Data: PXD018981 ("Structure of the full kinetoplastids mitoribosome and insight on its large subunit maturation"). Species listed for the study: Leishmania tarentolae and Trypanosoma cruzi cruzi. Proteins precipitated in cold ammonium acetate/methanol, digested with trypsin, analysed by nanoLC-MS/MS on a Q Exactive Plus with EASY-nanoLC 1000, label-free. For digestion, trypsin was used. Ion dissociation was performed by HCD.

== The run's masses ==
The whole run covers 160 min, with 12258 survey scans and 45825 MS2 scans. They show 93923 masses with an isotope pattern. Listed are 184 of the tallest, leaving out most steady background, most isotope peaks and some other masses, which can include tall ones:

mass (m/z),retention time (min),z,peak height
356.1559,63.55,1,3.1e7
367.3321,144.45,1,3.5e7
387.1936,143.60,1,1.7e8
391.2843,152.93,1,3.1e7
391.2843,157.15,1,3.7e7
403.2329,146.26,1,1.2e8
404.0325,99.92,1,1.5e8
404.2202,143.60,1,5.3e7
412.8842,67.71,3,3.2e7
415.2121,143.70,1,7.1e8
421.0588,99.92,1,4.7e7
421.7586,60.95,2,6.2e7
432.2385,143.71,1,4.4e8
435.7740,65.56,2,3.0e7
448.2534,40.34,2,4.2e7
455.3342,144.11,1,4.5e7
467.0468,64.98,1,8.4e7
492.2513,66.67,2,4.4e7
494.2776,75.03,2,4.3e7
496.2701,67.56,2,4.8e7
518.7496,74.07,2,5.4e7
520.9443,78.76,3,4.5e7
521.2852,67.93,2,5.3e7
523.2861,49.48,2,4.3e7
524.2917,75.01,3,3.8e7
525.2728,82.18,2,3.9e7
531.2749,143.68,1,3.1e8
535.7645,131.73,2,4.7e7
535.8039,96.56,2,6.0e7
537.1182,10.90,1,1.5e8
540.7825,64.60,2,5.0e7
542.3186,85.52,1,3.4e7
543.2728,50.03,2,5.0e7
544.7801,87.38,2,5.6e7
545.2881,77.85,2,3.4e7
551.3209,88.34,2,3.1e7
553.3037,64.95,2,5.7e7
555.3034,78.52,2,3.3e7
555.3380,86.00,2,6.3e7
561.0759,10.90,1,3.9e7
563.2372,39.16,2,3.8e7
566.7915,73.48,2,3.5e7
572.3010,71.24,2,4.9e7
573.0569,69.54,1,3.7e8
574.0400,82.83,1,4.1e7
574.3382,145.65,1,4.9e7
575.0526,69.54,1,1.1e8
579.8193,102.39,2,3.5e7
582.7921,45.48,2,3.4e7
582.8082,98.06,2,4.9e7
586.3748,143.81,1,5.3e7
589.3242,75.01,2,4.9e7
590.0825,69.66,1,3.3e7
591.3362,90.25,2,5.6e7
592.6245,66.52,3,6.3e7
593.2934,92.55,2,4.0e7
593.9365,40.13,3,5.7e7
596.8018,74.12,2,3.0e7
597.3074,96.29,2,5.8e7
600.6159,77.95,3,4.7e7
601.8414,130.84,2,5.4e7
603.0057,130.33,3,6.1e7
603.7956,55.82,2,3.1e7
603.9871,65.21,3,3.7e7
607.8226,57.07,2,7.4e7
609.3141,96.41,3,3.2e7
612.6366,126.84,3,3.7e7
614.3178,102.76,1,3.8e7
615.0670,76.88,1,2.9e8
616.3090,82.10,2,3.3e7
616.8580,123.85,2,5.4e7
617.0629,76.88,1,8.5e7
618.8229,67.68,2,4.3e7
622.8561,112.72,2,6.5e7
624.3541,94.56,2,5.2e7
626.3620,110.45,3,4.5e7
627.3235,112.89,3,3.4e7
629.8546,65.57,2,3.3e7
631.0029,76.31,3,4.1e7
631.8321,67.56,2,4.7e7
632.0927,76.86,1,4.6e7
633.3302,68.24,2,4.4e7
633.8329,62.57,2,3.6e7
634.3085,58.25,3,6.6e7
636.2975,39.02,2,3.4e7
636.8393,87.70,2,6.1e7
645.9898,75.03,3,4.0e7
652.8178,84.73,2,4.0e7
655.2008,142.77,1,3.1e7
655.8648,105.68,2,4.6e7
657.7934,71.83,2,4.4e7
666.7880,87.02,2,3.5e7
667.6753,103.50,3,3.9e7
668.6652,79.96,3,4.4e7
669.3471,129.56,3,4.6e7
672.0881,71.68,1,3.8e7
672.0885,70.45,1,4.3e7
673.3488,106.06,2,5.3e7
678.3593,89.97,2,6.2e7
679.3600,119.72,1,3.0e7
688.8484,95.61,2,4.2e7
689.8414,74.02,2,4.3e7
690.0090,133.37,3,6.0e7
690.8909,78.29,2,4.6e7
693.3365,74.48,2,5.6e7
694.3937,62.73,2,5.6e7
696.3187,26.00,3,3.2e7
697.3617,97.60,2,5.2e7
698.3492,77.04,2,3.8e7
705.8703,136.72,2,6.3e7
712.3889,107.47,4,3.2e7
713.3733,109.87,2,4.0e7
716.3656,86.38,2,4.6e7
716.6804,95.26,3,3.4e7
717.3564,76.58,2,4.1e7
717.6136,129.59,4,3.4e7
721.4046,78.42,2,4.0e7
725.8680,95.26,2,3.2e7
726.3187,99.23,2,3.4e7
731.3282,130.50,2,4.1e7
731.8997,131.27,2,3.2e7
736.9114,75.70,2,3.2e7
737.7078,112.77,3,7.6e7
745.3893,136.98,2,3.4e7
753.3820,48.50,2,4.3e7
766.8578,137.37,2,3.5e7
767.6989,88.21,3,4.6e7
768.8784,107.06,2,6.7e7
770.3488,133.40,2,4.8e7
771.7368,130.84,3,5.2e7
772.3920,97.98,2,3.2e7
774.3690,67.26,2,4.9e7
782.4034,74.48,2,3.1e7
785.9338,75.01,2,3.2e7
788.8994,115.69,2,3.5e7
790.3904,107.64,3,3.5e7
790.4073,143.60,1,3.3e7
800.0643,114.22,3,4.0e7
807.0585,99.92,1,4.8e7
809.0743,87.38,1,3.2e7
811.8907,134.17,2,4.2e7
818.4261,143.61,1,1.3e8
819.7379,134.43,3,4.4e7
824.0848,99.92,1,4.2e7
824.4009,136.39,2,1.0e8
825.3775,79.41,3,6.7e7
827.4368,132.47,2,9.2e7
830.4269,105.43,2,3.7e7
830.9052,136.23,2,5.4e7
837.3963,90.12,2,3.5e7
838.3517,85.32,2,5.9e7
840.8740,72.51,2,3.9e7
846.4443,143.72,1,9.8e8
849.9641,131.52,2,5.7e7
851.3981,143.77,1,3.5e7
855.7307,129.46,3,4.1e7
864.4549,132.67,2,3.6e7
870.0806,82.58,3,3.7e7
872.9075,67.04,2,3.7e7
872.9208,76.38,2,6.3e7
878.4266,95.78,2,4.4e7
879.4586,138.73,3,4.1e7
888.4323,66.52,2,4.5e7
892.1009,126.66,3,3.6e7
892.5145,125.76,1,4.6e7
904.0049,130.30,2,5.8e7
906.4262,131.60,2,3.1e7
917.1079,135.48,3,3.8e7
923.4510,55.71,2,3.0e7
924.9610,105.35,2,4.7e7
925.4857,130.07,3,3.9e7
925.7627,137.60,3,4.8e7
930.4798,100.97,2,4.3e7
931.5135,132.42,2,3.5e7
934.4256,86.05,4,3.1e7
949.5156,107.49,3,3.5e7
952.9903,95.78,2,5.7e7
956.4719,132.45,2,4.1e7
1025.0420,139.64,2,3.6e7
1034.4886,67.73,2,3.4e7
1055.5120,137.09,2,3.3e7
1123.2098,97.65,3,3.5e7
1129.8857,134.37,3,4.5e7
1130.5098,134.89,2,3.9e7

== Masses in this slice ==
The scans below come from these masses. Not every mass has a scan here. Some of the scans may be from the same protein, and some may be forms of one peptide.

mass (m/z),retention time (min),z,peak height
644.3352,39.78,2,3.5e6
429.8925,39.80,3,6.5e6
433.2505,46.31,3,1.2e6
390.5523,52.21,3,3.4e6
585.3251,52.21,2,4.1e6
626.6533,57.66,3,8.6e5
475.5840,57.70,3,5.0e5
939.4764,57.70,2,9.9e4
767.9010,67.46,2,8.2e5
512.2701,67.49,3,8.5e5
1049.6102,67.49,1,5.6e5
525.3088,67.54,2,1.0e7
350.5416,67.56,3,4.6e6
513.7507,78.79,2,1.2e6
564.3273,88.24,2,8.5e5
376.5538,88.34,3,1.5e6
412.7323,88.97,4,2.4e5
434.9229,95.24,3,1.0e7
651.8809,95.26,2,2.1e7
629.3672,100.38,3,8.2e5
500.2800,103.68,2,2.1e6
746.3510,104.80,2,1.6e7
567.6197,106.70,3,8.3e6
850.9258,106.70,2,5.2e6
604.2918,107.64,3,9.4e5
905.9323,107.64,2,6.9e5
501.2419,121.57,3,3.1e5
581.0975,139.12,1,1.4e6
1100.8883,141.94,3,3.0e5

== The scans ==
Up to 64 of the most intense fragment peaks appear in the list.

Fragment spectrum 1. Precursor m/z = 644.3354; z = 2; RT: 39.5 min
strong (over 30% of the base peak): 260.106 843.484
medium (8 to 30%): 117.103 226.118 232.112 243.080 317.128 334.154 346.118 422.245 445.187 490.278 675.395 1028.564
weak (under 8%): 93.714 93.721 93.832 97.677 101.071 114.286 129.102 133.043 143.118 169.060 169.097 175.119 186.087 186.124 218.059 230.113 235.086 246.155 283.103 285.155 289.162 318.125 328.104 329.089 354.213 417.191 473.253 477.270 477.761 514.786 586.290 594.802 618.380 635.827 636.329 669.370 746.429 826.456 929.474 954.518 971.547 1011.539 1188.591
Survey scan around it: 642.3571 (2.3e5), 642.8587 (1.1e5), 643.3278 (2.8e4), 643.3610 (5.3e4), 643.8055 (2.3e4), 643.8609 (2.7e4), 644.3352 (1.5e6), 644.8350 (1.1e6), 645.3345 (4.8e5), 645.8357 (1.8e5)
Hits: {"VC[Carbamidomethyl]GQPAGKPFAR": "99%"}
Labelled peaks: y1 = 175.119, y2 = 246.155, y4 = 490.278, y6 = 675.395, y7 = 746.429, y8 = 843.484, y8^2+ = 422.245, y9 = 971.547, y10 = 1028.564, y10^2+ = 514.786, y11 = 1188.591, y11^2+ = 594.802, b2 = 260.106, b3 = 317.128, b4 = 445.187, y4-17 = 473.253, y8-17 = 826.456, y9-17 = 954.518, y9-17^2+ = 477.761, y10-17 = 1011.539, y11-17^2+ = 586.290, a2 = 232.112, a4 = 417.191, prec-17^2+ = 635.827, int(PA) = 169.097, int(GQ) = 186.087, int(GK) = 186.124, int(C[Carbamidomethyl]G) = 218.059, int(QP) = 226.118, int(C[Carbamidomethyl]GQ) = 346.118, int(PAGK) = 354.213, immonium Q = 101.071, immonium C(cam) = 133.043, prec-17^2+ M+1 = 636.329

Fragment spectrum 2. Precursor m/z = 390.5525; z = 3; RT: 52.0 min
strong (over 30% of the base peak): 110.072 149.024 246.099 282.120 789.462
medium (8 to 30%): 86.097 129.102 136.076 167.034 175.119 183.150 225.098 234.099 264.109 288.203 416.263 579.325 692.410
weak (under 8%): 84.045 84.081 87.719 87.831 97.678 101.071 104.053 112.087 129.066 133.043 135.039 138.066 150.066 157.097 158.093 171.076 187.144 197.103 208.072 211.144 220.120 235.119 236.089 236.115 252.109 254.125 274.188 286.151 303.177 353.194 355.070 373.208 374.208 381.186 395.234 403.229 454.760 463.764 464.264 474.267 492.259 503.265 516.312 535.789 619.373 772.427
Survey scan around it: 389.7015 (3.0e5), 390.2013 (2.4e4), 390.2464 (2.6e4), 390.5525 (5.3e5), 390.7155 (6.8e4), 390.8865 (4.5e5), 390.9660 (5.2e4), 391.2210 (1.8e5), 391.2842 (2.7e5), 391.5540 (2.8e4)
Hits: {"VGSHPLYLQR": "99%"}
Labelled peaks: y1 = 175.119, y2 = 303.177, y3 = 416.263, y4 = 579.325, y5 = 692.410, y6 = 789.462, y6^2+ = 395.234, y7^2+ = 463.764, y9^2+ = 535.789, b2 = 157.097, b4 = 381.186, y1-17 = 158.093, y2-17 = 286.151, a2 = 129.102, a4 = 353.194, int(PL-28) = 183.150, int(SH-28) = 197.103, int(PL) = 211.144, int(SH) = 225.098, int(HP) = 235.119, int(GSH-18) = 264.109, int(GSH) = 282.120, int(PLY) = 374.208, immonium Q-17 = 84.045, immonium L/I = 86.097, immonium Q = 101.071, immonium H = 110.072, immonium R-17 = 112.087, immonium Y = 136.076

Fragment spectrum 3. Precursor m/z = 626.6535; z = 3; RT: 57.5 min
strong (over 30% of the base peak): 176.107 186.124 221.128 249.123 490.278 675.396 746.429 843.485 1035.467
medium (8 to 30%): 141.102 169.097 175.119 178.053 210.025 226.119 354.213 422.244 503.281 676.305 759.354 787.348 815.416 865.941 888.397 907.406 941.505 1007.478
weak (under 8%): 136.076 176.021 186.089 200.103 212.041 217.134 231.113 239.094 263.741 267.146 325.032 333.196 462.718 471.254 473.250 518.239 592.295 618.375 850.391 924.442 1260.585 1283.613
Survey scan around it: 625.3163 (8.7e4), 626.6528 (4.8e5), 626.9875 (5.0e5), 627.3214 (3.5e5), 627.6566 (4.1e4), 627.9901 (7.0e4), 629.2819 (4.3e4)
Compared with scan 1, this peptide measures about 590.28 Da heavier. The peaks in common include that scan's y1, y4, y6, y7, y8 and y8^2+. Shifted by that mass: scan 1's b2 to 850.391 (b7 here), b3 to 907.406 (b8 here), b4 to 1035.467 (b9 here).
Hits: {"FTGERVC[Carbamidomethyl]GQPAGKPFAR": "99%"}
Labelled peaks: y1 = 175.119, y4 = 490.278, y5 = 618.375, y6 = 675.396, y7 = 746.429, y8 = 843.485, y8^2+ = 422.244, y15^2+ = 815.416, y16^2+ = 865.941, b2 = 249.123, b7 = 850.391, b8 = 907.406, b9 = 1035.467, b9^2+ = 518.239, b12 = 1260.585, y4-17 = 473.250, b2-18 = 231.113, a2 = 221.128, a9 = 1007.478, int(PA-28) = 141.102, int(PA) = 169.097, int(GQ) = 186.089, int(GK) = 186.124, int(QP) = 226.119, int(PAGK) = 354.213

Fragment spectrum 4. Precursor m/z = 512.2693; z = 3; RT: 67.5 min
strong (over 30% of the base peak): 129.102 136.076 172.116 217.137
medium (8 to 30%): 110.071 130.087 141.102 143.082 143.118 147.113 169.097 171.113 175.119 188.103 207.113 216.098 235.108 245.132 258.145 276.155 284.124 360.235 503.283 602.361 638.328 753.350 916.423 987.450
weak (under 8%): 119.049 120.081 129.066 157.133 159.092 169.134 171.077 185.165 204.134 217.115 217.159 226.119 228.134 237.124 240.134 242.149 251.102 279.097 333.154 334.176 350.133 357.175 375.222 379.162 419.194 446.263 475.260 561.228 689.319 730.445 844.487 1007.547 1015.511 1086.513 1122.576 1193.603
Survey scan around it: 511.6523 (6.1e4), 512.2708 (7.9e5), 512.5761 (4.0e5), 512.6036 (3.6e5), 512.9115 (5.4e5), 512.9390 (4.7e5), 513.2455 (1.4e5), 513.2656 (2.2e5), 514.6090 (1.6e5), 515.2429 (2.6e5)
Hits: {"MIPADYNKVGAVEK": "99%"}
Labelled peaks: y1 = 147.113, y2 = 276.155, y3 = 375.222, y4 = 446.263, y5 = 503.283, y7 = 730.445, y8 = 844.487, y9 = 1007.547, y10 = 1122.576, y11 = 1193.603, b2 = 245.132, y1-18 = 129.102, y1-17 = 130.087, y2-18 = 258.145, b8-17 = 916.423, a2 = 217.137, int(GA) = 129.066, int(PA-28) = 141.102, int(AV-28) = 143.118, int(PA) = 169.097, int(AV) = 171.113, int(VGA) = 228.134, int(DY-28) = 251.102, int(DY) = 279.097, int(PAD) = 284.124, int(ADY) = 350.133, int(GAVE) = 357.175, int(PADYN) = 561.228, immonium Y = 136.076
Probably mixed in: NTYAVAYDYDGKR [z=3] - y1 = 175.119, b2 = 216.098, y3 = 360.235, b3 = 379.162, y4 = 475.260, y5 = 638.328, y6 = 753.350, y8 = 987.450, y9 = 1086.513

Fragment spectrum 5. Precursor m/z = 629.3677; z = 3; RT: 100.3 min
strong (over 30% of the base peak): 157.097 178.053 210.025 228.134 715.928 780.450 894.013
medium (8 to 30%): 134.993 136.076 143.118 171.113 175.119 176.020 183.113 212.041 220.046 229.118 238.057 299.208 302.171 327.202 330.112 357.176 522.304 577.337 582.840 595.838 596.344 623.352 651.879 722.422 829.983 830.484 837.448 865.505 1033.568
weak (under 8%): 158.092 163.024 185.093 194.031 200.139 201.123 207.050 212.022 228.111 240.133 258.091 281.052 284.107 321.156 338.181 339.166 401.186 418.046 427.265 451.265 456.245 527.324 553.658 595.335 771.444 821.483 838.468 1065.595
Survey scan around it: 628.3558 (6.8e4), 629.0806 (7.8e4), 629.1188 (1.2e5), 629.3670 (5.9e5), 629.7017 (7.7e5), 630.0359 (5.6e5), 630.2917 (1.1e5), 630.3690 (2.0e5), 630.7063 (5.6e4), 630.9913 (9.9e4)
Hits: {"VGAVEKLRPVDVTALYR": "99%"}
Labelled peaks: y1 = 175.119, y2 = 338.181, y3 = 451.265, y4 = 522.304, y5 = 623.352, y6 = 722.422, y7 = 837.448, y9 = 1033.568, y10^2+ = 595.335, y11^2+ = 651.879, y12^2+ = 715.928, y13^2+ = 780.450, y14^2+ = 829.983, y14^3+ = 553.658, y15^2+ = 865.505, y15^3+ = 577.337, y16^2+ = 894.013, y16^3+ = 596.344, b2 = 157.097, b3 = 228.134, b4 = 327.202, b5 = 456.245, b8^2+ = 427.265, b11^2+ = 582.840, y1-17 = 158.092, y2-17 = 321.156, y13-18^2+ = 771.444, a3 = 200.139, a4 = 299.208, int(AV-28) = 143.118, int(AV) = 171.113, int(VT-18) = 183.113, int(VT) = 201.123, int(VE) = 229.118, int(GAVE) = 357.176, immonium Y = 136.076, y10^2+ M+1 = 595.838, y14^2+ M+1 = 830.484

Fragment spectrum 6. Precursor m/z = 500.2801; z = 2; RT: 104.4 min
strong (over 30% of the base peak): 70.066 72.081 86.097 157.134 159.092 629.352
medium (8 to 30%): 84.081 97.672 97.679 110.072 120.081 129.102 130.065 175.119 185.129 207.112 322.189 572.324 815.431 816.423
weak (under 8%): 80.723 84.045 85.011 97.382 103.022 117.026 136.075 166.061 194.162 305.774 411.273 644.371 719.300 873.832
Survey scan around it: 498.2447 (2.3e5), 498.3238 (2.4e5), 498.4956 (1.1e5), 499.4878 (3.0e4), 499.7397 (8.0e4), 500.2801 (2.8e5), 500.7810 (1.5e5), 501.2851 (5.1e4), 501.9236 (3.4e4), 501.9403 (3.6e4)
Hits: {"ALWGHIFR": "99%"}
Labelled peaks: y1 = 175.119, y2 = 322.189, y5 = 629.352, y6 = 815.431, b2 = 185.129, a2 = 157.134, immonium L/I = 86.097, immonium H = 110.072, immonium F = 120.081, immonium W = 159.092

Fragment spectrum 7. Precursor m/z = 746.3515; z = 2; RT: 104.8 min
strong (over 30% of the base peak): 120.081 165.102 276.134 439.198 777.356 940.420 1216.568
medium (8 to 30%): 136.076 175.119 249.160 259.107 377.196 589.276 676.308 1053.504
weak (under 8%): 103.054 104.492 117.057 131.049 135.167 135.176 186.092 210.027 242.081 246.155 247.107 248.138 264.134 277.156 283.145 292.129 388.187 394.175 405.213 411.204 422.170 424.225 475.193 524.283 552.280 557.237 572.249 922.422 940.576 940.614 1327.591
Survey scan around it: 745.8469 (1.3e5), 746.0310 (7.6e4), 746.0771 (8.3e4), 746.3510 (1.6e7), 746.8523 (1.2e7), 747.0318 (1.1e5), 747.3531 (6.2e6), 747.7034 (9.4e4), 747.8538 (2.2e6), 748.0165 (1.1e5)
Hits: {"FQYLYTSPDMAR": "99%"}
Labelled peaks: y1 = 175.119, y2 = 246.155, y3 = 377.196, y5 = 589.276, y6 = 676.308, y7 = 777.356, y8 = 940.420, y9 = 1053.504, y10 = 1216.568, b2 = 276.134, b3 = 439.198, b4 = 552.280, y4-17 = 475.193, y5-17 = 572.249, y11-17 = 1327.591, b2-17 = 259.107, b3-17 = 422.170, a2 = 248.138, a3 = 411.204, a4 = 524.283, int(YL-28) = 249.160, int(QY-28) = 264.134, int(YL) = 277.156, int(QY) = 292.129, int(QYL) = 405.213, immonium F = 120.081, immonium Y = 136.076

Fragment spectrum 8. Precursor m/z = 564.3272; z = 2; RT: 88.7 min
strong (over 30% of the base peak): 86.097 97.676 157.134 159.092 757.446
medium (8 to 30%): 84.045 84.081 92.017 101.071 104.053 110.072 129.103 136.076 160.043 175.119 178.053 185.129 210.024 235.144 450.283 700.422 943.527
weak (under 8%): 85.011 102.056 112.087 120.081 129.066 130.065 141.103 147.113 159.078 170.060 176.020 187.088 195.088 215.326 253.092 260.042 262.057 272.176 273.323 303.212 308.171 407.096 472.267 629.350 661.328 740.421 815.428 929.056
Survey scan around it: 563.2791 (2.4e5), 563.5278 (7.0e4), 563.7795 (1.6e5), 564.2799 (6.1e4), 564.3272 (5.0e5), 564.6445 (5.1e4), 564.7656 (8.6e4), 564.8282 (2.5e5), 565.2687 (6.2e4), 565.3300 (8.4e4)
Compared with scan 6, this peptide measures about 128.09 Da heavier. Recurring here: that scan's b2. Shifted by that mass: that scan's y1 to 303.212 (y2 here), y2 to 450.283 (y3 here), y5 to 757.446 (y6 here), y6 to 943.527 (y7 here).
Hits: {"ALWGHIFRK": "99%"}
Labelled peaks: y1 = 147.113, y2 = 303.212, y3 = 450.283, y5 = 700.422, y6 = 757.446, y7 = 943.527, y7^2+ = 472.267, b2 = 185.129, y1-18 = 129.103, y6-17 = 740.421, a2 = 157.134, int(GH) = 195.088, int(GHI) = 308.171, immonium K-17 = 84.081, immonium L/I = 86.097, immonium H = 110.072, immonium R-17 = 112.087, immonium F = 120.081, immonium W = 159.092

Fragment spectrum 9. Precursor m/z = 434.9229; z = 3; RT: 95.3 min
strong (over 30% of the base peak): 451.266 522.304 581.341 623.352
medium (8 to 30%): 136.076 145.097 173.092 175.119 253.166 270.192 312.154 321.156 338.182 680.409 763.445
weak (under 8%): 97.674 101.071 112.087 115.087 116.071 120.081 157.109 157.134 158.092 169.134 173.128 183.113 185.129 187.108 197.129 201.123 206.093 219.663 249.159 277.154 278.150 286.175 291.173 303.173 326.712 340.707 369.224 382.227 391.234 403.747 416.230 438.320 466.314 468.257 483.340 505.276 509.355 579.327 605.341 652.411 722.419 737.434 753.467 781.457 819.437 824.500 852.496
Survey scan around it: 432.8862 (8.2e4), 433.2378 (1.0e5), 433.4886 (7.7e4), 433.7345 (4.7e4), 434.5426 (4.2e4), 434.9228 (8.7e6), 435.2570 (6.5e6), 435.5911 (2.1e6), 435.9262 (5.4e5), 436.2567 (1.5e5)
Against scan 5, the neutral mass is about 583.33 Da lighter. The peaks in common include scan 5's y1, y2, y3, y4, y5 and y6. Moved by the same mass, divided by the ion's charge: scan 5's b11^2+ to 291.173 (b5^2+ here).
Hits: {"LRPVDVTALYR": "99%"}
Labelled peaks: y1 = 175.119, y2 = 338.182, y3 = 451.266, y4 = 522.304, y5 = 623.352, y6 = 722.419, b2 = 270.192, b4 = 466.314, b5 = 581.341, b5^2+ = 291.173, b6 = 680.409, b6^2+ = 340.707, b7 = 781.457, b7^2+ = 391.234, b8 = 852.496, y1-18 = 157.109, y1-17 = 158.092, y2-17 = 321.156, y4-17 = 505.276, y5-18 = 605.341, y5-18^2+ = 303.173, y7-18 = 819.437, b2-17 = 253.166, b7-18 = 763.445, b7-18^2+ = 382.227, a4 = 438.320, a6 = 652.411, a7 = 753.467, a8 = 824.500, int(TA-28) = 145.097, int(AL-28) = 157.134, int(PV-28) = 169.134, int(TA) = 173.092, int(VT-28) = 173.128, int(VT-18) = 183.113, int(AL) = 185.129, int(PV) = 197.129, int(VT) = 201.123, int(LY-28) = 249.159, int(LY) = 277.154, int(TAL) = 286.175, int(PVD) = 312.154, int(RPVD) = 468.257, immonium R-17 = 112.087, immonium Y = 136.076

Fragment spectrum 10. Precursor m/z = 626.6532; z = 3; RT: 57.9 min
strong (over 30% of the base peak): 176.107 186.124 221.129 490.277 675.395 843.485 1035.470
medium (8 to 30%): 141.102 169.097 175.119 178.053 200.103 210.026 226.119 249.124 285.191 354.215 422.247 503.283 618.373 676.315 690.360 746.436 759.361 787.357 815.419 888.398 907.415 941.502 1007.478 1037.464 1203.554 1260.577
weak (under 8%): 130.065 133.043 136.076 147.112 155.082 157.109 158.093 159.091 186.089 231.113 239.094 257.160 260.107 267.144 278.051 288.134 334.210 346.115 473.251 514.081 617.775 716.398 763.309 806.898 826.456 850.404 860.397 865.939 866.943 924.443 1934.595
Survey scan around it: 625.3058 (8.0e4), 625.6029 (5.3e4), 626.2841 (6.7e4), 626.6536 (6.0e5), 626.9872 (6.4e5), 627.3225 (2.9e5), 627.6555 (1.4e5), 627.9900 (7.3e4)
The same precursor as scan 3 and at about the same time. Recurring here: scan 3's y4, y5, y6, y7, y8, y8^2+, y15^2+ and y16^2+.
Hits: {"FTGERVC[Carbamidomethyl]GQPAGKPFAR": "99%"}
Labelled peaks: y1 = 175.119, y4 = 490.277, y5 = 618.373, y6 = 675.395, y7 = 746.436, y8 = 843.485, y8^2+ = 422.247, y15^2+ = 815.419, y16^2+ = 865.939, b2 = 249.124, b6 = 690.360, b8 = 907.415, b9 = 1035.470, b11 = 1203.554, b12 = 1260.577, y1-18 = 157.109, y1-17 = 158.093, y4-17 = 473.251, y8-17 = 826.456, y15-17^2+ = 806.898, b2-18 = 231.113, b3-18 = 288.134, a2 = 221.129, a9 = 1007.478, int(PA-28) = 141.102, int(PA) = 169.097, int(GQ) = 186.089, int(GK) = 186.124, int(QP) = 226.119, int(AGK) = 257.160, int(VC[Carbamidomethyl]) = 260.107, int(PAGK) = 354.215, immonium C(cam) = 133.043

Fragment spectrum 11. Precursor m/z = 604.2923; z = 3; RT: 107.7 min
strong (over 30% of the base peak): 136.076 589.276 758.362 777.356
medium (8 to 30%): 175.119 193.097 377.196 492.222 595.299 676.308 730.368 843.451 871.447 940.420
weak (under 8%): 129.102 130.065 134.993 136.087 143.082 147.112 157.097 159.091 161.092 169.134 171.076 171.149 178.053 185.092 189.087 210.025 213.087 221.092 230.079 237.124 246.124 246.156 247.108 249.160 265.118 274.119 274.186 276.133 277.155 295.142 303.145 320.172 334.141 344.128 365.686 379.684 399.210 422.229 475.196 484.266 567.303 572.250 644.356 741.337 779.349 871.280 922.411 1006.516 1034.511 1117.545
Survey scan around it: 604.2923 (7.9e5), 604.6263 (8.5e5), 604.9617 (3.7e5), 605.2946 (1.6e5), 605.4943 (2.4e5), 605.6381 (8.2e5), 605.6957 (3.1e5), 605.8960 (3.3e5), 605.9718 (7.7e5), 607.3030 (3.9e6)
Against scan 7, this peptide measures about 319.17 Da heavier. Recurring here: that scan's y1, y2, y3, y5, y6, y7 and y8. Moved by the same mass: scan 7's b2 to 595.299 (b4 here), b3 to 758.362 (b5 here), b4 to 871.447 (b6 here).
Hits: {"YRFQYLYTSPDMAR": "99%"}
Labelled peaks: y1 = 175.119, y2 = 246.156, y3 = 377.196, y4 = 492.222, y5 = 589.276, y5^2+ = 295.142, y6 = 676.308, y7 = 777.356, y8 = 940.420, b2 = 320.172, b4 = 595.299, b5 = 758.362, b5^2+ = 379.684, b6 = 871.447, b7 = 1034.511, y4-17 = 475.196, y5-17 = 572.250, y8-18 = 922.411, b2-17 = 303.145, b5-17 = 741.337, b8-18 = 1117.545, a4 = 567.303, a5 = 730.368, a6 = 843.451, a7 = 1006.516, int(SP-28) = 157.097, int(TS-28) = 161.092, int(TS-18) = 171.076, int(SP) = 185.092, int(TS) = 189.087, int(PD) = 213.087, int(YT-28) = 237.124, int(YT-18) = 247.108, int(YL-28) = 249.160, int(YT) = 265.118, int(FQ) = 276.133, int(YL) = 277.155, int(PDM) = 344.128, immonium Y = 136.076

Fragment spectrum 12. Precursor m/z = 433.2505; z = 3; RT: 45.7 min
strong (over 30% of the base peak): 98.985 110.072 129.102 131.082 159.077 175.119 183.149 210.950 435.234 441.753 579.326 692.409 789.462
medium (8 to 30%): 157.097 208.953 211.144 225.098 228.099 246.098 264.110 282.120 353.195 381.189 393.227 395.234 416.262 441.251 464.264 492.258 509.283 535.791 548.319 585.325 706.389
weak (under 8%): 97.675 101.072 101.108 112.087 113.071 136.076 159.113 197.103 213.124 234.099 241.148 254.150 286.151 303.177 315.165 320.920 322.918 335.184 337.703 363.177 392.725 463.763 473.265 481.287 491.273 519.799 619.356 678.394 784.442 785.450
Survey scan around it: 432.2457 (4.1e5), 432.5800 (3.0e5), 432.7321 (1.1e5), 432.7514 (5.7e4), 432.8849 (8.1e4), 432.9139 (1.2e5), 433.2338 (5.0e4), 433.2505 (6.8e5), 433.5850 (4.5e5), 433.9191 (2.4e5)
Against scan 2, the neutral mass is about 128.09 Da heavier. The peaks in common include scan 2's y2, y3, y4, y5, y6, y6^2+, y7^2+ and y9^2+. Shifted by that mass: that scan's b4 to 509.283 (b5 here).
Hits: {"KVGSHPLYLQR": "99%"}
Labelled peaks: y1 = 175.119, y2 = 303.177, y3 = 416.262, y4 = 579.326, y5 = 692.409, y6 = 789.462, y6^2+ = 395.234, y7^2+ = 463.763, y9^2+ = 535.791, y10^2+ = 585.325, b5 = 509.283, y2-17 = 286.151, b2-17 = 211.144, b5-18 = 491.273, b5-17 = 492.258, a1 = 101.108, a5 = 481.287, int(VG-28) = 129.102, int(VG) = 157.097, int(SH-28) = 197.103, int(SH) = 225.098, int(GSH-18) = 264.110, int(GSH) = 282.120, int(VGSH) = 381.189, int(SHPL) = 435.234, immonium Q = 101.072, immonium H = 110.072, immonium R-17 = 112.087, immonium Y = 136.076

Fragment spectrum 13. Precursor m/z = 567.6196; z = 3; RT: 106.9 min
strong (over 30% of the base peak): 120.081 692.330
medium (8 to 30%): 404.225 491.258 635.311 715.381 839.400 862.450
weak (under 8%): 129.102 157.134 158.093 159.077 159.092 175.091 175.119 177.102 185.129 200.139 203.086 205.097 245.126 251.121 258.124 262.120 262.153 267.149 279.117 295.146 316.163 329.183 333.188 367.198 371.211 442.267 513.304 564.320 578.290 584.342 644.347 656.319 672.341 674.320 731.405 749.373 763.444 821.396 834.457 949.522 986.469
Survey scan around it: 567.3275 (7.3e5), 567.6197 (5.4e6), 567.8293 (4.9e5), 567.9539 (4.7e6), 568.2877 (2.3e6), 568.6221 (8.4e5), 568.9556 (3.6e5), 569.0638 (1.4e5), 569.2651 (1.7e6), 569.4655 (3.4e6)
Hits: {"AKELAAMFFGGSSAASR": "99%"}
Labelled peaks: y1 = 175.119, y2 = 262.153, y3 = 333.188, y4 = 404.225, y5 = 491.258, y6 = 578.290, y7 = 635.311, y8 = 692.330, y9 = 839.400, y10 = 986.469, b2 = 200.139, b3 = 329.183, b4 = 442.267, b5 = 513.304, b6 = 584.342, b7 = 715.381, b8 = 862.450, y1-17 = 158.093, y2-17 = 245.126, y3-17 = 316.163, y8-18 = 674.320, y9-18 = 821.396, a8 = 834.457, int(LA-28) = 157.134, int(SA) = 159.077, int(AM-28) = 175.091, int(FG-28) = 177.102, int(LA) = 185.129, int(AM) = 203.086, int(FG) = 205.097, int(MF-28) = 251.121, int(FGG) = 262.120, int(FF-28) = 267.149, int(MF) = 279.117, int(FF) = 295.146, immonium F = 120.081

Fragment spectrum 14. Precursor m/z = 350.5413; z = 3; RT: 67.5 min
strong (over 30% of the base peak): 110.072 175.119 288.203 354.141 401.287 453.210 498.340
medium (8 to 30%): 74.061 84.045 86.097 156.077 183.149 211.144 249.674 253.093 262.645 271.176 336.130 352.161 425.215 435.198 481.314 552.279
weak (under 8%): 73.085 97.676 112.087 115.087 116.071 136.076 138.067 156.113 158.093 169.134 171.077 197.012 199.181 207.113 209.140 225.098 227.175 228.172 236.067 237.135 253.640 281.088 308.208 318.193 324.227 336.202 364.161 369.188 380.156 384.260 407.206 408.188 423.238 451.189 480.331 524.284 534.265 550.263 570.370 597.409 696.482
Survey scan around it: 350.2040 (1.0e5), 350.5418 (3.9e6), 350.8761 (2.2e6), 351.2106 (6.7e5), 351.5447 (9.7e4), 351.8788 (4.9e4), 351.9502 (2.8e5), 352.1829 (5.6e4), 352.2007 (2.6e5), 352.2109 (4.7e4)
Hits: {"TDHVVPLLR": "99%"}
Labelled peaks: y1 = 175.119, y2 = 288.203, y3 = 401.287, y4 = 498.340, y4^2+ = 249.674, y5 = 597.409, y6 = 696.482, b3 = 354.141, b4 = 453.210, b5 = 552.279, y1-17 = 158.093, y2-17 = 271.176, y3-17 = 384.260, y4-18 = 480.331, y4-17 = 481.314, b3-18 = 336.130, b4-18 = 435.198, b5-18 = 534.265, a1 = 74.061, a4 = 425.215, a5 = 524.284, int(PL-28) = 183.149, int(LL-28) = 199.181, int(HV-28) = 209.140, int(PL) = 211.144, int(DH-28) = 225.098, int(LL) = 227.175, int(HV) = 237.135, int(DH) = 253.093, int(PLL) = 324.227, int(HVV) = 336.202, int(DHV) = 352.161, immonium L/I = 86.097, immonium H = 110.072, immonium R-17 = 112.087

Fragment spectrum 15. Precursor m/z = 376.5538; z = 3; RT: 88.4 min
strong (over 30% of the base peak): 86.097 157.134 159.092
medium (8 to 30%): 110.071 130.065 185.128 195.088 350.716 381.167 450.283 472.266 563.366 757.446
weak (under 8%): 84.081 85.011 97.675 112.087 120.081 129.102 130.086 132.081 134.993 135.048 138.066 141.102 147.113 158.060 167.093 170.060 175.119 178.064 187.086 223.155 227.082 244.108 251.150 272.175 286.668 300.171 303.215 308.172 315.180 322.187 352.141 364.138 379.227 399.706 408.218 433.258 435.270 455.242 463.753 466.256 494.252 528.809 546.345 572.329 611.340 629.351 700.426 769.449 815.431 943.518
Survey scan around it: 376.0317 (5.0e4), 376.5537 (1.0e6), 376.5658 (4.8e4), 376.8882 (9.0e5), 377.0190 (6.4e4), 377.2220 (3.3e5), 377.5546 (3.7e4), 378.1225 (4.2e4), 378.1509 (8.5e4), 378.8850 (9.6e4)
The same neutral mass as scan 8, at another charge and at about the same time. The peaks in common include scan 8's b2, y1, y2, y3, y5, y6, y7 and y7^2+.
Hits: {"ALWGHIFRK": "99%"}
Labelled peaks: y1 = 147.113, y2 = 303.215, y3 = 450.283, y4 = 563.366, y5 = 700.426, y5^2+ = 350.716, y6 = 757.446, y6^2+ = 379.227, y7 = 943.518, y7^2+ = 472.266, y7^3+ = 315.180, y8^2+ = 528.809, b2 = 185.128, y1-18 = 129.102, y1-17 = 130.086, y3-17 = 433.258, y4-17 = 546.345, y7-17^2+ = 463.753, a2 = 157.134, int(GH-28) = 167.093, int(GH) = 195.088, int(HI-28) = 223.155, int(WG) = 244.108, int(HI) = 251.150, int(LW-28) = 272.175, int(LW) = 300.171, int(GHI) = 308.172, int(WGH) = 381.167, int(GHIF) = 455.242, int(LWGH) = 494.252, immonium K-17 = 84.081, immonium L/I = 86.097, immonium H = 110.071, immonium R-17 = 112.087, immonium F = 120.081, immonium W = 159.092

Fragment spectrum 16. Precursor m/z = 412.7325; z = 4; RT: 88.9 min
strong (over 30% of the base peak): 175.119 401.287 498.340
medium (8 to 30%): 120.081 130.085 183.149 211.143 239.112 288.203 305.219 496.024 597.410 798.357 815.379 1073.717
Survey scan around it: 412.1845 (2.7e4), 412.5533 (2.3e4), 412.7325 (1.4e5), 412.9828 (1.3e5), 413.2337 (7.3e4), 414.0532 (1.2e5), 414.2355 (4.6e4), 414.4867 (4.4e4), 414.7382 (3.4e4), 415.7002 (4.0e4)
Against scan 14, the neutral mass is about 598.30 Da heavier. Shared peaks include scan 14's y1, y2, y3, y4 and y5.
Hits: {"QQWRTDHVVPLLR": "99%"}
Labelled peaks: y1 = 175.119, y2 = 288.203, y3 = 401.287, y4 = 498.340, y5 = 597.410, b6 = 815.379, b2-18 = 239.112, b6-17 = 798.357, int(PL-28) = 183.149, int(PL) = 211.143

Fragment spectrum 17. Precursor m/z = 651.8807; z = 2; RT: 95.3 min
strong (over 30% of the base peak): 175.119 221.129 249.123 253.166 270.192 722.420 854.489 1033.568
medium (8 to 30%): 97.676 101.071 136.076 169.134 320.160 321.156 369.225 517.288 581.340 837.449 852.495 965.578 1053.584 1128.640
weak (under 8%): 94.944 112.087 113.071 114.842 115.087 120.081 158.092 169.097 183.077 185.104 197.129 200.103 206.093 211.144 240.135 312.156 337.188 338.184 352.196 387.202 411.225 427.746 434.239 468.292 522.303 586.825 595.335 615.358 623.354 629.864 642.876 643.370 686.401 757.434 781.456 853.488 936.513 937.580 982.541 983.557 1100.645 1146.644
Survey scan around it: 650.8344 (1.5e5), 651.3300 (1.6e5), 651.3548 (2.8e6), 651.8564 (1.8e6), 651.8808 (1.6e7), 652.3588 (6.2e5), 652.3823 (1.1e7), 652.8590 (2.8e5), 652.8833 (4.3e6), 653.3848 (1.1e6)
Same neutral mass as scan 9, in a different charge state and at about the same time. The peaks in common include that scan's b5, b7, b8, y1, y2, y4, y5 and y6.
Hits: {"LRPVDVTALYR": "99%"}
Labelled peaks: y1 = 175.119, y2 = 338.184, y4 = 522.303, y5 = 623.354, y6 = 722.420, y7 = 837.449, y8 = 936.513, y9 = 1033.568, y9^2+ = 517.288, y10^2+ = 595.335, b2 = 270.192, b5 = 581.340, b7 = 781.456, b8 = 852.495, b9 = 965.578, b10 = 1128.640, y1-17 = 158.092, y2-17 = 321.156, y3-17 = 434.239, y10-17^2+ = 586.825, b2-17 = 253.166, a9 = 937.580, a10 = 1100.645, prec-18^2+ = 642.876, prec-17^2+ = 643.370, int(PV-28) = 169.134, int(PV) = 197.129, int(PVD) = 312.156, int(PVDV) = 411.225, immonium R-17 = 112.087, immonium Y = 136.076
Probably mixed in: TFAQPAAFVPPR [z=2] - b2 = 249.123, b3 = 320.160, y3 = 369.225, y4 = 468.292, y5 = 615.358, y6 = 686.401, y7 = 757.434, y8 = 854.489, y9 = 982.541, y10 = 1053.584

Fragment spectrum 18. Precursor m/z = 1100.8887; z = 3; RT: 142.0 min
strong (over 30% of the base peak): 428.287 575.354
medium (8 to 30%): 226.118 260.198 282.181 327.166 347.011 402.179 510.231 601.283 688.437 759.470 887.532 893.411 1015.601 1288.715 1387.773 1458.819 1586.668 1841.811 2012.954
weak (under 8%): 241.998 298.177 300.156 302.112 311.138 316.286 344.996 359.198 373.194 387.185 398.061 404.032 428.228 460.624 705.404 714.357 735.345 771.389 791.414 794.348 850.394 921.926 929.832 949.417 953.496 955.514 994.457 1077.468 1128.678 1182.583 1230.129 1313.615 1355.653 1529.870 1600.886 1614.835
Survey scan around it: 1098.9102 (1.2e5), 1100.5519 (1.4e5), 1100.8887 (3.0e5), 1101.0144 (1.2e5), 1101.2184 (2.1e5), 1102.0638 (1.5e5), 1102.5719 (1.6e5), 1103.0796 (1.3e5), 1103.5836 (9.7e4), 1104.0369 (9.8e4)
Hits: {"HSGLDPQSATSTMSADLAAAVC[Carbamidomethyl]LQQALFPALK via the M+1 peak": "99%"}
Labelled peaks: y2 = 260.198, y4 = 428.287, y5 = 575.354, y6 = 688.437, y7 = 759.470, y8 = 887.532, y9 = 1015.601, y10 = 1128.678, y11 = 1288.715, y12 = 1387.773, y13 = 1458.819, y14 = 1529.870, y15 = 1600.886, b5 = 510.231, b7 = 735.345, b9 = 893.411, b10 = 994.457, b16 = 1586.668, b17^2+ = 850.394, b19 = 1841.811, b22-18^2+ = 1077.468, int(PQ) = 226.118, int(PAL) = 282.181, int(ADL) = 300.156, int(SADL) = 387.185, int(C[Carbamidomethyl]LQ) = 402.179

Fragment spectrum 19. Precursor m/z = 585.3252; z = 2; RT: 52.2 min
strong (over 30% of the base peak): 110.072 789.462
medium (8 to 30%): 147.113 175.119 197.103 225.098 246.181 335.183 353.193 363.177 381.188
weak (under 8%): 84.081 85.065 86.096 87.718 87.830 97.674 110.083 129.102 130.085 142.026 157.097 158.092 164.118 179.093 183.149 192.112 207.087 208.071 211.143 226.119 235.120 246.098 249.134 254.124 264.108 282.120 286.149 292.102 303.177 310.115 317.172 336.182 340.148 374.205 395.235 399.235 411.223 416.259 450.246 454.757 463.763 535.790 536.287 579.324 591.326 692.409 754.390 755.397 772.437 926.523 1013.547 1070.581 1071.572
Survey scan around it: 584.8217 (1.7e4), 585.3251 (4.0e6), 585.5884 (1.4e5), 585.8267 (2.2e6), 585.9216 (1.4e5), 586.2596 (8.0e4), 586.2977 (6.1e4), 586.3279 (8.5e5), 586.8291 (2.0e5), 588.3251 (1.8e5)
Same neutral mass as scan 2, in a different charge state and at about the same time. The peaks in common include that scan's y2, y3, y4, y5, y6, y6^2+, y7^2+ and y9^2+.
Hits: {"VGSHPLYLQR": "99%"}
Labelled peaks: y1 = 175.119, y2 = 303.177, y3 = 416.259, y4 = 579.324, y5 = 692.409, y6 = 789.462, y6^2+ = 395.235, y7 = 926.523, y7^2+ = 463.763, y8 = 1013.547, y9 = 1070.581, y9^2+ = 535.790, b2 = 157.097, b4 = 381.188, b6 = 591.326, b7 = 754.390, y1-17 = 158.092, y2-17 = 286.149, y3-17 = 399.235, y6-17 = 772.437, b3-18 = 226.119, b4-18 = 363.177, a2 = 129.102, a4 = 353.193, int(PL-28) = 183.149, int(SH-28) = 197.103, int(SH-18) = 207.087, int(PL) = 211.143, int(SH) = 225.098, int(HP) = 235.120, int(GSH-18) = 264.108, int(GSH) = 282.120, int(PLY) = 374.205, immonium L/I = 86.096, immonium H = 110.072, y9^2+ M+1 = 536.287

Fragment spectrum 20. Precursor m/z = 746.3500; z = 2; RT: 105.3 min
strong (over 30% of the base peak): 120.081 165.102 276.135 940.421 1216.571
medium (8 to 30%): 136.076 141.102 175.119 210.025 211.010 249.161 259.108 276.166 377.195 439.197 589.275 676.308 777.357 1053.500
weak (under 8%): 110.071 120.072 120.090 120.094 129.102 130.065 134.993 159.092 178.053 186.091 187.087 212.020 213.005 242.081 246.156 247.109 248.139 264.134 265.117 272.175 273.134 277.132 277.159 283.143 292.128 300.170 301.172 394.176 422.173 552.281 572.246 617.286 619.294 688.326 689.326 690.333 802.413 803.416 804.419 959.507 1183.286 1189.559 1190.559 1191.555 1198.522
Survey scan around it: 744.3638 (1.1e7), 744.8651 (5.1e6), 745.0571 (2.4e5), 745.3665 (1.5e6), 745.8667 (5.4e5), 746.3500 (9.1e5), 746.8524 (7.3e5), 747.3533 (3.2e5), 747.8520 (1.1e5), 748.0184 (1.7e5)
Same precursor as scan 7 and at about the same time. Shared peaks include scan 7's y2, y3, y5, y6, y7, y8, y9 and y10.
Hits: {"FQYLYTSPDMAR": "99%"}
Labelled peaks: y1 = 175.119, y2 = 246.156, y3 = 377.195, y5 = 589.275, y6 = 676.308, y7 = 777.357, y8 = 940.421, y9 = 1053.500, y10 = 1216.571, b2 = 276.135, b3 = 439.197, b4 = 552.281, y5-17 = 572.246, b2-17 = 259.108, b3-17 = 422.173, a2 = 248.139, int(YT-18) = 247.109, int(QY-28) = 264.134, int(YT) = 265.117, int(QY) = 292.128, immonium F = 120.081, immonium Y = 136.076

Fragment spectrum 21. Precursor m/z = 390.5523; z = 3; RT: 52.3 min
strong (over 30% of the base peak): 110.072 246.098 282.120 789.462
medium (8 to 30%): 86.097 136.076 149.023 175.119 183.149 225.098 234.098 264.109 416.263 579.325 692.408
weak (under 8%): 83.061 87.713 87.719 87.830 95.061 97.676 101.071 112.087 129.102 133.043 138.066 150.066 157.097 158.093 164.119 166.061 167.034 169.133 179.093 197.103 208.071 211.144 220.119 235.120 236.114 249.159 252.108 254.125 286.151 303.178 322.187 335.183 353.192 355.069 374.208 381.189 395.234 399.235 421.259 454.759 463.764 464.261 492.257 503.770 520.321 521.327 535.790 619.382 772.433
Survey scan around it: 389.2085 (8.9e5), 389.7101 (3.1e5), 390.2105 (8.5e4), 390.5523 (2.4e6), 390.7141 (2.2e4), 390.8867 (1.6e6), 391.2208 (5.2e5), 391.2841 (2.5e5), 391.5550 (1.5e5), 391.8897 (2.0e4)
Same precursor as scan 2 and at about the same time. Shared peaks include that scan's y2, y3, y4, y5, y6, y6^2+, y7^2+ and y9^2+.
Hits: {"VGSHPLYLQR": "99%"}
Labelled peaks: y1 = 175.119, y2 = 303.178, y3 = 416.263, y4 = 579.325, y5 = 692.408, y6 = 789.462, y6^2+ = 395.234, y7^2+ = 463.764, y9^2+ = 535.790, b2 = 157.097, b4 = 381.189, y1-17 = 158.093, y2-17 = 286.151, y3-17 = 399.235, y6-17 = 772.433, a2 = 129.102, a4 = 353.192, int(PL-28) = 183.149, int(SH-28) = 197.103, int(PL) = 211.144, int(SH) = 225.098, int(HP) = 235.120, int(GSH-18) = 264.109, int(GSH) = 282.120, int(PLY) = 374.208, immonium L/I = 86.097, immonium Q = 101.071, immonium H = 110.072, immonium R-17 = 112.087, immonium Y = 136.076

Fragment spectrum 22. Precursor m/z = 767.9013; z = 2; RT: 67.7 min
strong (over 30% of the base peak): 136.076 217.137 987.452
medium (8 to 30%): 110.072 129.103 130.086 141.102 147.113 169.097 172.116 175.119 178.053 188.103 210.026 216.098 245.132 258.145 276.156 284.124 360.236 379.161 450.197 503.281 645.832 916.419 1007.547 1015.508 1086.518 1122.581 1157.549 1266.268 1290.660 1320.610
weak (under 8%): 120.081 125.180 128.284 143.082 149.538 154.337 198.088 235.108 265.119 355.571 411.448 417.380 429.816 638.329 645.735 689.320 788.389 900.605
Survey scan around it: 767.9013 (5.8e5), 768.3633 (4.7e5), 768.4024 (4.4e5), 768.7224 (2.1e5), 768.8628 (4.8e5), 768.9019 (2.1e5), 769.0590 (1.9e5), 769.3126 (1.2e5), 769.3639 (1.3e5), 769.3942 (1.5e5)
Same neutral mass as scan 4, at another charge and at about the same time. Recurring here: that scan's b2, y1, y2, y5, y9 and y10.
Hits: {"MIPADYNKVGAVEK": "90%"}
Labelled peaks: y1 = 147.113, y2 = 276.156, y5 = 503.281, y9 = 1007.547, y10 = 1122.581, y12 = 1290.660, y12^2+ = 645.832, b2 = 245.132, y1-18 = 129.103, y1-17 = 130.086, y2-18 = 258.145, b8-17 = 916.419, b9-17 = 1015.508, a2 = 217.137, int(PA-28) = 141.102, int(PA) = 169.097, int(PAD) = 284.124, int(PADYNK) = 689.320, immonium Y = 136.076
Probably mixed in: NTYAVAYDYDGKR [z=2] - y1 = 175.119, b2 = 216.098, y3 = 360.236, b3 = 379.161, b4 = 450.197, y5 = 638.329, y8 = 987.452, y9 = 1086.518, y10 = 1157.549

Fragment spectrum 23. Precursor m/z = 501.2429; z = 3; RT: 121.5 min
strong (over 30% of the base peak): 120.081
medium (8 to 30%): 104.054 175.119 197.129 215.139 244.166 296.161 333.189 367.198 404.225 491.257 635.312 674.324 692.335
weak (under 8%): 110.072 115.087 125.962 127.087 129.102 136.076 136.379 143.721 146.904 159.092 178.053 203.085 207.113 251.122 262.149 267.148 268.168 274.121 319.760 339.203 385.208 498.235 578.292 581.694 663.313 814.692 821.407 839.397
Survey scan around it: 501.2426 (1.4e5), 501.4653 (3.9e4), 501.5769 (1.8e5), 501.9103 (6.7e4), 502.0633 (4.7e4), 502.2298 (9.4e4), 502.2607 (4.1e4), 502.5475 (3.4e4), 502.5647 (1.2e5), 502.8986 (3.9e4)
Against scan 13, this peptide measures about 199.13 Da lighter. The peaks in common include that scan's y2, y3, y4, y5, y6, y7, y8 and y9. Shifted by that mass: that scan's b6 to 385.208 (b4 here), b8 to 663.313 (b6 here).
Hits: {"ELAAMFFGGSSAASR": "99%"}
Labelled peaks: y1 = 175.119, y2 = 262.149, y3 = 333.189, y4 = 404.225, y5 = 491.257, y6 = 578.292, y7 = 635.312, y8 = 692.335, y9 = 839.397, b4 = 385.208, b6 = 663.313, y8-18 = 674.324, b3-18 = 296.161, b4-18 = 367.198, b5-18 = 498.235, a2 = 215.139, int(AM) = 203.085, int(AAM) = 274.121, immonium M = 104.054, immonium F = 120.081

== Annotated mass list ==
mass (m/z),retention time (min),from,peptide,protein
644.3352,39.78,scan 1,VC[Carbamidomethyl]GQPAGKPFAR,Uncharacterized protein (A0A640KMF6)
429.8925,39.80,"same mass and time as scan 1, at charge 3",VC[Carbamidomethyl]GQPAGKPFAR,Uncharacterized protein (A0A640KMF6)
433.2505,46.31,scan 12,KVGSHPLYLQR,Uncharacterized protein (A0A640KMF6)
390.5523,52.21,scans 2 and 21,VGSHPLYLQR,Uncharacterized protein (A0A640KMF6)
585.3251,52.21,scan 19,VGSHPLYLQR,Uncharacterized protein (A0A640KMF6)
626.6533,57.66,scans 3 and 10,FTGERVC[Carbamidomethyl]GQPAGKPFAR,Uncharacterized protein (A0A640KMF6)
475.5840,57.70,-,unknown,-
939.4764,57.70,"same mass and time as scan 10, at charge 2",FTGERVC[Carbamidomethyl]GQPAGKPFAR,Uncharacterized protein (A0A640KMF6)
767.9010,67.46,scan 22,MIPADYNKVGAVEK,Uncharacterized protein (A0A640KMF6)
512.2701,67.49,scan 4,MIPADYNKVGAVEK,Uncharacterized protein (A0A640KMF6)
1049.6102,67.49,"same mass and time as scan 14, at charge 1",TDHVVPLLR,Uncharacterized protein (A0A640KMF6)
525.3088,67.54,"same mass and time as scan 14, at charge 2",TDHVVPLLR,Uncharacterized protein (A0A640KMF6)
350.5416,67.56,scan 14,TDHVVPLLR,Uncharacterized protein (A0A640KMF6)
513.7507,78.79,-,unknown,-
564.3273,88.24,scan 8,ALWGHIFRK,Uncharacterized protein (A0A640KMF6)
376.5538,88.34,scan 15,ALWGHIFRK,Uncharacterized protein (A0A640KMF6)
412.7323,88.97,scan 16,QQWRTDHVVPLLR,Uncharacterized protein (A0A640KMF6)
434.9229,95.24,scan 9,LRPVDVTALYR,Uncharacterized protein (A0A640KMF6)
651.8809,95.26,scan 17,LRPVDVTALYR,Uncharacterized protein (A0A640KMF6)
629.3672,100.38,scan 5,VGAVEKLRPVDVTALYR,Uncharacterized protein (A0A640KMF6)
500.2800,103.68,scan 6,ALWGHIFR,Uncharacterized protein (A0A640KMF6)
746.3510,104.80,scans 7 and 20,FQYLYTSPDMAR,Uncharacterized protein (A0A640KMF6)
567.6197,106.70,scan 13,AKELAAMFFGGSSAASR,Uncharacterized protein (A0A640KMF6)
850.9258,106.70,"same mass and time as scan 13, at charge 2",AKELAAMFFGGSSAASR,Uncharacterized protein (A0A640KMF6)
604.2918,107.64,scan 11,YRFQYLYTSPDMAR,Uncharacterized protein (A0A640KMF6)
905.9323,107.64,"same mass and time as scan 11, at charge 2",YRFQYLYTSPDMAR,Uncharacterized protein (A0A640KMF6)
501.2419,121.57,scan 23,ELAAMFFGGSSAASR,Uncharacterized protein (A0A640KMF6)
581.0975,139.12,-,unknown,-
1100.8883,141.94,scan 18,HSGLDPQSATSTMSADLAAAVC[Carbamidomethyl]LQQALFPALK via the M+1 peak,Uncharacterized protein (A0A640KMF6)

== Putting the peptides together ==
- Scans 1, 2, 3, 4, 5, 6, 7, 8, 9, 10, 11, 12, 13, 14, 15, 16, 17, 18, 19, 20, 21, 22 and 23: 16 peptides of Uncharacterized protein (LtaPh_3028900, A0A640KMF6). These scans cover residues 189-205, 222-282 and 290-348 of its 457 residues.